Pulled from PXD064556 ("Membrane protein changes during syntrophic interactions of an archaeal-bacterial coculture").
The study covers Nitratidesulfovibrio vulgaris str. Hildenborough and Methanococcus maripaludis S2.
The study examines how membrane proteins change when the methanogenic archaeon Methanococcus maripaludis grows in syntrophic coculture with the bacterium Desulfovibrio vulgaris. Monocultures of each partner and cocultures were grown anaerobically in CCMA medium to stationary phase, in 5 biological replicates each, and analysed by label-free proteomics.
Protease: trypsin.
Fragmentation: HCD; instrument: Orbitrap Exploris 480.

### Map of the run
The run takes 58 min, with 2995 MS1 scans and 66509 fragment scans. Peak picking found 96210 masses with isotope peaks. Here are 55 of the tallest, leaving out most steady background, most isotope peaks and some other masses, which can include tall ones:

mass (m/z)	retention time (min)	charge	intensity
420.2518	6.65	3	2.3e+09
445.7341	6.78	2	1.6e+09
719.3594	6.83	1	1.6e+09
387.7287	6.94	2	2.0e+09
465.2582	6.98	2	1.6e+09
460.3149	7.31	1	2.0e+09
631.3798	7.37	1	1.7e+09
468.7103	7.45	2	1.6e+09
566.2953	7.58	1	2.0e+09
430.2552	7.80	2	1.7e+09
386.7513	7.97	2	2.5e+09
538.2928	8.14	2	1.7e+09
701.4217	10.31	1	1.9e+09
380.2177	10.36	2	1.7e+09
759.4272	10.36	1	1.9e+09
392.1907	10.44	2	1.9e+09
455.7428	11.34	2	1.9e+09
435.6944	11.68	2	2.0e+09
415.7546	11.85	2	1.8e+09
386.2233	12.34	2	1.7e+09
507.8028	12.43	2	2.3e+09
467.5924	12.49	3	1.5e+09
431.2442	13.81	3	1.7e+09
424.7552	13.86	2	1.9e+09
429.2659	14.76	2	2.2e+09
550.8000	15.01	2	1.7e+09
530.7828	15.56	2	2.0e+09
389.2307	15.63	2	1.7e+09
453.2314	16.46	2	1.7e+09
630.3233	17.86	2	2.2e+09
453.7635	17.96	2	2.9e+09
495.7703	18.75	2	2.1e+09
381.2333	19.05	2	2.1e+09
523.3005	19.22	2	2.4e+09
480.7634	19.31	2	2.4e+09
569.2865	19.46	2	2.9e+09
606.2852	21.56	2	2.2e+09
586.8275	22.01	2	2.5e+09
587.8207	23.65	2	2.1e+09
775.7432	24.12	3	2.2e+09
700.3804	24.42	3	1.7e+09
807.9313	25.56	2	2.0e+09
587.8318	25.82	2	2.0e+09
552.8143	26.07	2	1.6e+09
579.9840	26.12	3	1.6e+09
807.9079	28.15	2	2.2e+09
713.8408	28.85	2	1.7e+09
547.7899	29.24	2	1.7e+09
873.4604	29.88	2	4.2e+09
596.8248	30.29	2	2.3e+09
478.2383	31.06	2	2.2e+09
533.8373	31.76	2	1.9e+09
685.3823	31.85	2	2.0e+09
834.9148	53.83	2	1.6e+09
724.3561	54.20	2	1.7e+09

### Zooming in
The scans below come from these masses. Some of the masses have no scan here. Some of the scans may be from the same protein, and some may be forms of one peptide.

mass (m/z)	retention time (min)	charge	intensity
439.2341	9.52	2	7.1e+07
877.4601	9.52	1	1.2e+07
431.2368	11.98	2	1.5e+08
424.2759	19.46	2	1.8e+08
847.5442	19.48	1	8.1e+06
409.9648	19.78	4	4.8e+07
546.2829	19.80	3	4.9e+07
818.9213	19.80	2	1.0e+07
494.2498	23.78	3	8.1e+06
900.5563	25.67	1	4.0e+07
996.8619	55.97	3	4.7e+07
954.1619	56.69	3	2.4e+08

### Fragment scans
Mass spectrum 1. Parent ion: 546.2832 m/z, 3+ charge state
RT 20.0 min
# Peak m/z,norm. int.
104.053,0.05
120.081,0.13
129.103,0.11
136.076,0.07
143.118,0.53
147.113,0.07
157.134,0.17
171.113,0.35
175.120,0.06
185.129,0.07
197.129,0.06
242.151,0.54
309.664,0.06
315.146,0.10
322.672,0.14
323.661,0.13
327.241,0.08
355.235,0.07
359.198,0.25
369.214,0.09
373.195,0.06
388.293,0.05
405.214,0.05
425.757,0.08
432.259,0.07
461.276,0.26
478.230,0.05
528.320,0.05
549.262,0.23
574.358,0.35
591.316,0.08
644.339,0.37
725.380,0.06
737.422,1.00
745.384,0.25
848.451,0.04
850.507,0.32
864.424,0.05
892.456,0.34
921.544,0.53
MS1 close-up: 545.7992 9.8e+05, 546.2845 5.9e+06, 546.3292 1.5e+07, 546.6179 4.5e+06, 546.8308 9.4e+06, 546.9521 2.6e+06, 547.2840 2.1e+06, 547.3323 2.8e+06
Top candidate: MFRNPVFTPDEKR
Probability correct: 99%
Also possible: nothing close
Interpreted peaks: 644.339 [y5+]; 892.456 [b7+]; 745.384 [b6+]; 549.262 [b4+]; 322.672 [y5++]; 120.081 [imm F]; 323.661 [b5++]; 315.146 [b5-NH3++]; 432.259 [y3+]; 175.120 [y1+]; 373.195 [b6++]; 104.053 [imm M]
Probable second peptide in the scan: GIAIYGEKLK [z=2] - 147.113 [y1+]; 171.113 [b2+]; 242.151 [b3+]; 355.235 [b4+]; 388.293 [y3+]; 574.358 [y5+]; 737.422 [y6+]; 850.507 [y7+]; 921.544 [y8+]

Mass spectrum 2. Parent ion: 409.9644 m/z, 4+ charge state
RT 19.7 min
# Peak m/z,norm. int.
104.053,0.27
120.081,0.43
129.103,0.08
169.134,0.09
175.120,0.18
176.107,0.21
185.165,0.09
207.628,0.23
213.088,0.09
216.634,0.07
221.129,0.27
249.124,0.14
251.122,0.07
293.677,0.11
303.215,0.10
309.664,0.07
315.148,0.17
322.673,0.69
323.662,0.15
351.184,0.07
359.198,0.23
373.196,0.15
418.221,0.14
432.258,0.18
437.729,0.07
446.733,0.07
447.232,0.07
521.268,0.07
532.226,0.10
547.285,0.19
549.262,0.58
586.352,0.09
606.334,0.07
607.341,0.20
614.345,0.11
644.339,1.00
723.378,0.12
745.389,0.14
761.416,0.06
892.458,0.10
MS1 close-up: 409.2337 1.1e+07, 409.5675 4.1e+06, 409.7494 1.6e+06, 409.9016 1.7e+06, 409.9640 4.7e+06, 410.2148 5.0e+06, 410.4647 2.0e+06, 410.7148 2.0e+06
The same neutral mass as scan 1, in a different charge state and at about the same time. Shared peaks include scan 1's b5++, b6+, b6++, b7+, y1+, y3+, y5+ and y5++.
Top candidate: MFRNPVFTPDEKR
Probability correct: 99%
Also possible: nothing close
Interpreted peaks: 644.339 [y5+]; 322.673 [y5++]; 549.262 [b4+]; 120.081 [imm F]; 104.053 [imm M]; 221.129 [FT-CO internal]; 207.628 [y3-H2O++]; 547.285 [y4+]; 175.120 [y1+]; 432.258 [y3+]; 315.148 [b5-NH3++]; 323.662 [b5++]; 373.196 [b6++]; 249.124 [FT internal]; 418.221 [FRN internal]; 745.389 [b6+]; 303.215 [y2+]; 892.458 [b7+]; 213.088 [PD internal]; 521.268 [a4+]; 447.232 [b7++ 13C]; 437.729 [b7-H2O++]; 251.122 [a2+]; 446.733 [b7++]; 216.634 [y3++]

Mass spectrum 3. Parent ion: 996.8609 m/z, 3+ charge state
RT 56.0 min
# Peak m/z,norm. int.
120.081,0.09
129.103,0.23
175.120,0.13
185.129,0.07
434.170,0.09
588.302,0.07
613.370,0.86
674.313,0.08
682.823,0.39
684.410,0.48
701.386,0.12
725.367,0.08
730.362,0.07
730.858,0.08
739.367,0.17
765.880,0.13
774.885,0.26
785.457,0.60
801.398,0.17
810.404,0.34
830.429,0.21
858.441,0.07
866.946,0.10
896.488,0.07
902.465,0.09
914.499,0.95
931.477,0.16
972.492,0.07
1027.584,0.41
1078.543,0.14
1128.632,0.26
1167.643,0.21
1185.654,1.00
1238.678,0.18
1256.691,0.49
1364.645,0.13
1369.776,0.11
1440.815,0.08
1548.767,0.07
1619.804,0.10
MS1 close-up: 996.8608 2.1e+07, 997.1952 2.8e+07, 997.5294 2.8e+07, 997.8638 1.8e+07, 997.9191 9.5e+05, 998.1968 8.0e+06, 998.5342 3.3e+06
Top candidate: KSGLSDLETFGNDLAALAGTLETAPELVR
Probability correct: 99%
Also possible: nothing close
Interpreted peaks: 1185.654 [y11+]; 914.499 [y8+]; 613.370 [y5+]; 785.457 [y7+]; 1256.691 [y12+]; 684.410 [y6+]; 1027.584 [y9+]; 682.823 [b13++]; 810.404 [b16++]; 774.885 [b15++]; 1128.632 [y10+]; 830.429 [b8+]; 1167.643 [y11-H2O+]; 1238.678 [y12-H2O+]; 739.367 [b14++]; 801.398 [b16-H2O++]; 931.477 [b9+]; 1078.543 [b10+]; 175.120 [y1+]; 1364.645 [b13+]; 765.880 [b15-H2O++]; 701.386 [b7+]; 1369.776 [y13+]; 866.946 [b17++]; 1619.804 [b16+]; 434.170 [FGND internal]; 120.081 [imm F]; 902.465 [b18++]; 674.313 [b13-NH3++]; 730.858 [b14-NH3++]; 1440.815 [y14+]; 730.362 [b14-H2O++]; 588.302 [b6+]; 185.129 [LA internal]; 858.441 [b17-NH3++]; 972.492 [b20-H2O++]; 1548.767 [b15+]; 896.488 [y8-H2O+]

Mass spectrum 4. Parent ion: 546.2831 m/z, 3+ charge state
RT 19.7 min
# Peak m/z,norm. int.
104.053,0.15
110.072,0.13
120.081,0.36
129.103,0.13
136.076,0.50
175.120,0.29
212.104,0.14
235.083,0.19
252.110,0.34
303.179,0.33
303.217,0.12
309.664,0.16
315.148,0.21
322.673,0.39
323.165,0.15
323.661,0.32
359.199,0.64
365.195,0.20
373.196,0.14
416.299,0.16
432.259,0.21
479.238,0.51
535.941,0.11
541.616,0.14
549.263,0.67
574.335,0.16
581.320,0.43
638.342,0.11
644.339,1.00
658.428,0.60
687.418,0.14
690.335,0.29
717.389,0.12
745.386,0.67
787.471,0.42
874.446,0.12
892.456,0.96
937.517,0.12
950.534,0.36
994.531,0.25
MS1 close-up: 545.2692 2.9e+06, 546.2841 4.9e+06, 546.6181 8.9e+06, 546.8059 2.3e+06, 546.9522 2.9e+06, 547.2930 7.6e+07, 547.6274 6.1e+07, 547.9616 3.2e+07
Same precursor as scan 1 and at about the same time. Recurring here: scan 1's b5++, b6+, b6++, b7+, y1+, y3+, y5+ and y5++.
Top candidate: MFRNPVFTPDEKR
Probability correct: 99%
Also possible: nothing close
Interpreted peaks: 644.339 [y5+]; 892.456 [b7+]; 549.263 [b4+]; 745.386 [b6+]; 322.673 [y5++]; 120.081 [imm F]; 323.661 [b5++]; 175.120 [y1+]; 315.148 [b5-NH3++]; 432.259 [y3+]; 104.053 [imm M]; 212.104 [NP internal]; 373.196 [b6++]; 303.217 [y2+]; 717.389 [a6+]; 874.446 [b7-H2O+]

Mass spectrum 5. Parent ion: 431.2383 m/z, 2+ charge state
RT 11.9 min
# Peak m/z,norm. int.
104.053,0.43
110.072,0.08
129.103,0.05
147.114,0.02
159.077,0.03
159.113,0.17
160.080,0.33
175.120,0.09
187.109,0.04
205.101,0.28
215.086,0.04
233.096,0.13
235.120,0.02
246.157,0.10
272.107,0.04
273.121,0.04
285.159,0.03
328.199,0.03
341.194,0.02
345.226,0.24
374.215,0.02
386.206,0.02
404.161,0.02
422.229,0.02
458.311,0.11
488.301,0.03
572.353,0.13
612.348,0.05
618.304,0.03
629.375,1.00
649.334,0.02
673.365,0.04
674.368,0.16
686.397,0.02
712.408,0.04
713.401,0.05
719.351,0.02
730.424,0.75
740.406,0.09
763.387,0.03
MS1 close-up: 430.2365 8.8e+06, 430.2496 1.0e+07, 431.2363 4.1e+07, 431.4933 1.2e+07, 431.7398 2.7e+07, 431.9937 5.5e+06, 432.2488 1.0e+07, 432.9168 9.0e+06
Top candidate: MTGNIVAR
Probability correct: 99%
Also possible: nothing close
Interpreted peaks: 629.375 [y6+]; 730.424 [y7+]; 104.053 [imm M]; 205.101 [a2+]; 345.226 [y3+]; 233.096 [b2+]; 572.353 [y5+]; 458.311 [y4+]; 246.157 [y2+]; 175.120 [y1+]; 612.348 [y6-NH3+]; 713.401 [y7-NH3+]; 272.107 [b3-H2O+]; 273.121 [TGN internal]; 712.408 [y7-H2O+]; 215.086 [b2-H2O+]; 159.077 [TG internal]; 328.199 [y3-NH3+]; 285.159 [GNI internal]; 422.229 [p-H2O++]; 404.161 [b4+]; 386.206 [TGNI internal]

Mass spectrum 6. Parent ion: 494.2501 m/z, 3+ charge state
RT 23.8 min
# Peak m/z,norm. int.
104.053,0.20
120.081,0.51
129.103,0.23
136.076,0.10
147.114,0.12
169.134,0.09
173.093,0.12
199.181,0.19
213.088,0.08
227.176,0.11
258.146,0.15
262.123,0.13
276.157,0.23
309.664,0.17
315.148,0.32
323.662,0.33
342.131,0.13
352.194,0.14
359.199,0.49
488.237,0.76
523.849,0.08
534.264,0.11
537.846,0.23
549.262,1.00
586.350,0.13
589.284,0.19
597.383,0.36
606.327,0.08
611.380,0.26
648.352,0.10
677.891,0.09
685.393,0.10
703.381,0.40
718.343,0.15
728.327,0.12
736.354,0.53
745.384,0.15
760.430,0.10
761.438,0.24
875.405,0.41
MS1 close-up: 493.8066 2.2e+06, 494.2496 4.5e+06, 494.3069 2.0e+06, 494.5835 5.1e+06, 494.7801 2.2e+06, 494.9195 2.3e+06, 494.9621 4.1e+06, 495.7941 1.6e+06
Relative to scan 4, the neutral mass is about 156.10 Da lighter. Shared peaks include scan 4's b4+, b5++ and b6+. Moved by the same mass: that scan's y2+ to 147.114 (y1+ here), y3+ to 276.157 (y2+ here), y5+ to 488.237 (y4+ here).
Top candidate: MFRNPVFTPDEK
Probability correct: 99%
Also possible: nothing close
Interpreted peaks: 549.262 [b4+]; 488.237 [y4+]; 736.354 [y6+]; 120.081 [imm F]; 323.662 [b5++]; 315.148 [b5-NH3++]; 276.157 [y2+]; 129.103 [y1-H2O+]; 104.053 [imm M]; 589.284 [y5+]; 258.146 [y2-H2O+]; 718.343 [y6-H2O+]; 745.384 [b6+]; 342.131 [PDE internal]; 147.114 [y1+]; 213.088 [PD internal]

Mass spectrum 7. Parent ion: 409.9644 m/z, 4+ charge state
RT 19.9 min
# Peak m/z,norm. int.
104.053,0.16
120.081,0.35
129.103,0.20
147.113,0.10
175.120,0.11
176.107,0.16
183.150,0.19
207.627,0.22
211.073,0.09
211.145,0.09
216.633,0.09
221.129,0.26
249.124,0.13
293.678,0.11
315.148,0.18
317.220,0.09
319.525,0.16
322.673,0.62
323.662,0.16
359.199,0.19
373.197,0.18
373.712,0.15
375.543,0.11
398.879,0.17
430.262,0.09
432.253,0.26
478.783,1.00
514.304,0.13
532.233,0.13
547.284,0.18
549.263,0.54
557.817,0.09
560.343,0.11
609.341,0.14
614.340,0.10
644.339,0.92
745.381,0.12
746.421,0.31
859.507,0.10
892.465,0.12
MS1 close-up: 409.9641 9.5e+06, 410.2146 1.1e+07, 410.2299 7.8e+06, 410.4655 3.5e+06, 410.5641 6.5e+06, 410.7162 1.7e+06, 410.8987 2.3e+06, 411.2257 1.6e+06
Same precursor as scan 2 and at about the same time. Recurring here: scan 2's b6++, b7+, y1+, y3+, y3++, y4+, y5+ and y5++.
Top candidate: MFRNPVFTPDEKR
Probability correct: 99%
Also possible: nothing close
Interpreted peaks: 644.339 [y5+]; 322.673 [y5++]; 549.263 [b4+]; 120.081 [imm F]; 432.253 [y3+]; 221.129 [FT-CO internal]; 207.627 [y3-H2O++]; 373.197 [b6++]; 315.148 [b5-NH3++]; 547.284 [y4+]; 104.053 [imm M]; 323.662 [b5++]; 532.233 [b4-NH3+]; 249.124 [FT internal]; 745.381 [b6+]; 892.465 [b7+]; 175.120 [y1+]; 216.633 [y3++]

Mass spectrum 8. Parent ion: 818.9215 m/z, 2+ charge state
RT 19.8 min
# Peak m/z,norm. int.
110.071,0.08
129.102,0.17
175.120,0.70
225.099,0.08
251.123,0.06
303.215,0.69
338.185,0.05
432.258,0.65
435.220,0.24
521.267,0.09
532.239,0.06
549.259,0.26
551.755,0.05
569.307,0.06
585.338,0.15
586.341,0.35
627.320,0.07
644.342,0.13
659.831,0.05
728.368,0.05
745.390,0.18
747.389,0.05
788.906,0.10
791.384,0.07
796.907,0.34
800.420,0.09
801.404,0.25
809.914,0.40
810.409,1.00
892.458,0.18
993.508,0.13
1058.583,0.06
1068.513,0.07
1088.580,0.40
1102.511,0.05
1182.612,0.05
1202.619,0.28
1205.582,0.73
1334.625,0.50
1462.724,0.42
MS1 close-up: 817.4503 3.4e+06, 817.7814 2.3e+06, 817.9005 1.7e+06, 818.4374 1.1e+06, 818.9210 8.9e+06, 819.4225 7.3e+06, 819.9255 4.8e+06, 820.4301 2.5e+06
Same neutral mass as scan 2, at another charge and at about the same time. The peaks in common include scan 2's b4+, b6+, b7+, y1+, y2+, y3+ and y5+.
Top candidate: MFRNPVFTPDEKR
Probability correct: 99%
Also possible: nothing close
Interpreted peaks: 810.409 [p-NH3++]; 1205.582 [b10+]; 175.120 [y1+]; 303.215 [y2+]; 432.258 [y3+]; 1334.625 [b11+]; 1462.724 [b12+]; 1088.580 [y9+]; 809.914 [p-H2O++]; 1202.619 [y10+]; 549.259 [b4+]; 435.220 [b3+]; 892.458 [b7+]; 745.390 [b6+]; 644.342 [y5+]; 993.508 [b8+]; 521.267 [a4+]; 251.123 [a2+]; 532.239 [b4-NH3+]

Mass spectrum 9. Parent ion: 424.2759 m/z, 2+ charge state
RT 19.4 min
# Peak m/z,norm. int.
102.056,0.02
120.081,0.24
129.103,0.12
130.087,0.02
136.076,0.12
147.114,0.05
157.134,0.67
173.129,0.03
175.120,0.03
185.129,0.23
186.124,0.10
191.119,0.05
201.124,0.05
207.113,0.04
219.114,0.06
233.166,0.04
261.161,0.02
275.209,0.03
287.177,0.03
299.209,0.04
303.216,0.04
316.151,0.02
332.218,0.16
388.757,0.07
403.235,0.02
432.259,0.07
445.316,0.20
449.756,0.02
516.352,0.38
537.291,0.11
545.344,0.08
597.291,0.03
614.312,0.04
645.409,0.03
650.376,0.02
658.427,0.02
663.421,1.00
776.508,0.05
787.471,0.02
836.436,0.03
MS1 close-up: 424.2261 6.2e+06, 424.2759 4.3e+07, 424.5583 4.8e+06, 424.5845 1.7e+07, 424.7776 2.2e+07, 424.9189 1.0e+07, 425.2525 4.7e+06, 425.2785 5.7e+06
Top candidate: ALFALGKK
Probability correct: 99%
Also possible: nothing close
Interpreted peaks: 663.421 [y6+]; 157.134 [a2+]; 516.352 [y5+]; 120.081 [imm F]; 185.129 [b2+]; 445.316 [y4+]; 332.218 [y6++]; 129.103 [y1-H2O+]; 186.124 [GK internal]; 388.757 [y7++]; 219.114 [FA internal]; 776.508 [y7+]; 147.114 [y1+]; 191.119 [FA-CO internal]; 299.209 [LGK internal]; 233.166 [LF-CO internal]; 275.209 [y2+]; 403.235 [b4+]; 130.087 [y1-NH3+]; 261.161 [LF internal]
Probable second peptide in the scan: KDIQELLEKR [z=3] - 175.120 [y1+]; 303.216 [y2+]; 432.259 [y3+]; 545.344 [y4+]; 658.427 [y5+]; 787.471 [y6+]

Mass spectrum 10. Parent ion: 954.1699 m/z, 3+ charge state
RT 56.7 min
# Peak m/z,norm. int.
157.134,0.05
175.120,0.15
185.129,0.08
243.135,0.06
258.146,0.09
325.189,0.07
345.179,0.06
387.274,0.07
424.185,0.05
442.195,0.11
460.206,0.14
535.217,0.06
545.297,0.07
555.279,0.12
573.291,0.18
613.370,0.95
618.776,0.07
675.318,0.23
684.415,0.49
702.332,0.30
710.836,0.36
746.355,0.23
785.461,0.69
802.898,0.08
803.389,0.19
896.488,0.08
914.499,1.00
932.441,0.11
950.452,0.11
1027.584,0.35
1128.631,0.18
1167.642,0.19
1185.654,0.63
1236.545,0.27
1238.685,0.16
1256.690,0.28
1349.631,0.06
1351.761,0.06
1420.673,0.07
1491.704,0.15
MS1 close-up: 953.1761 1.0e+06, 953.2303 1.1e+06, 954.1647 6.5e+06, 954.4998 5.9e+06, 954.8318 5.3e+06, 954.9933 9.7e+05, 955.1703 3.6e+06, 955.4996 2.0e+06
Against scan 3, the neutral mass is about 128.07 Da lighter. Shared peaks include scan 3's y1+, y5+, y7+, y8+, y9+, y10+, y11+ and y12+. Moved by the same mass: that scan's b9+ to 803.389 (b8+ here), b10+ to 950.452 (b9+ here), b13+ to 1236.545 (b12+ here), b15+ to 1420.673 (b14+ here), b16+ to 1491.704 (b15+ here).
Top candidate: SGLSDLETFGNDLAALAGTLETAPELVR
Probability correct: 90%
Also possible: nothing close
Interpreted peaks: 914.499 [y8+]; 613.370 [y5+]; 785.461 [y7+]; 1185.654 [y11+]; 1027.584 [y9+]; 702.332 [b7+]; 1256.690 [y12+]; 1236.545 [b12+]; 803.389 [b8+]; 1167.642 [y11-H2O+]; 1128.631 [y10+]; 573.291 [b6+]; 1238.685 [y12-H2O+]; 175.120 [y1+]; 1491.704 [b15+]; 460.206 [b5+]; 555.279 [b6-H2O+]; 442.195 [b5-H2O+]; 932.441 [b9-H2O+]; 950.452 [b9+]; 258.146 [b3+]; 896.488 [y8-H2O+]; 185.129 [LA internal]; 387.274 [y3+]; 545.297 [a6+]; 1420.673 [b14+]; 243.135 [LE internal]; 1349.631 [b13+]; 345.179 [b4+]; 1351.761 [y13-H2O+]; 157.134 [LA-CO internal]

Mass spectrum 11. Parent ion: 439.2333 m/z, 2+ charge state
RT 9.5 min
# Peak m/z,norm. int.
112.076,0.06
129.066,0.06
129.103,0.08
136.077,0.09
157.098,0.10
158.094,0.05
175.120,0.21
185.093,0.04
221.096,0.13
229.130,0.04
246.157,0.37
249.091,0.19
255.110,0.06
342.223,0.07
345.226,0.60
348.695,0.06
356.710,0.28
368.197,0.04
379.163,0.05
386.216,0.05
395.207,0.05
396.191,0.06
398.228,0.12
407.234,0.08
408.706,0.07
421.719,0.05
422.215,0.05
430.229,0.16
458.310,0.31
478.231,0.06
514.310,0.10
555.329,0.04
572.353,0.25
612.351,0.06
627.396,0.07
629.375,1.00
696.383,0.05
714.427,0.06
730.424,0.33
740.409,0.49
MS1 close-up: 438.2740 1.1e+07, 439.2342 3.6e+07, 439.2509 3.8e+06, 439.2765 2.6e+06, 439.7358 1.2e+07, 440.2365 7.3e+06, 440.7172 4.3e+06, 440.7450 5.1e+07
Relative to scan 5, the neutral mass is about 15.99 Da heavier. Recurring here: scan 5's y1+, y2+, y3+, y4+, y5+, y6+ and y7+. Shifted by that mass: scan 5's b2+ to 249.091.
Top candidate: M[Oxidation]TGNIVAR
Probability correct: 99%
Also possible: nothing close
Interpreted peaks: 629.375 [y6+]; 345.226 [y3+]; 246.157 [y2+]; 730.424 [y7+]; 458.310 [y4+]; 356.710 [y7-H2O++]; 572.353 [y5+]; 175.120 [y1+]; 249.091 [b2+]; 430.229 [p-H2O++]; 221.096 [a2+]; 407.234 [p-CH4SO++]; 612.351 [y6-NH3+]; 158.094 [y1-NH3+]; 555.329 [y5-NH3+]; 185.093 [b2-CH4SO+]; 229.130 [y2-NH3+]

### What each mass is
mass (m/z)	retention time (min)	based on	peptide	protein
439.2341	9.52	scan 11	M[Oxidation]TGNIVAR	atpH
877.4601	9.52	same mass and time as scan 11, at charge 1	M[Oxidation]TGNIVAR	atpH
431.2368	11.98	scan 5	MTGNIVAR	atpH
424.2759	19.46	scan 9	ALFALGKK	atpH
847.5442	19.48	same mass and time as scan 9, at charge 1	ALFALGKK	atpH
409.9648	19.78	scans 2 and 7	MFRNPVFTPDEKR	atpH
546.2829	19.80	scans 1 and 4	MFRNPVFTPDEKR	atpH
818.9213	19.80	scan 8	MFRNPVFTPDEKR	atpH
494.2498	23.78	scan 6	MFRNPVFTPDEK	atpH
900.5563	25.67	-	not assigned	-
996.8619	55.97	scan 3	KSGLSDLETFGNDLAALAGTLETAPELVR	atpH
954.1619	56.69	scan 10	SGLSDLETFGNDLAALAGTLETAPELVR	atpH

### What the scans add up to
- Scans 1, 2, 3, 4, 5, 6, 7, 8, 9, 10 and 11: 6 peptides of ATP synthase subunit delta (atpH, Q72E01, Nitratidesulfovibrio vulgaris). These scans cover residues 1-8 and 13-61 of its 183 residues.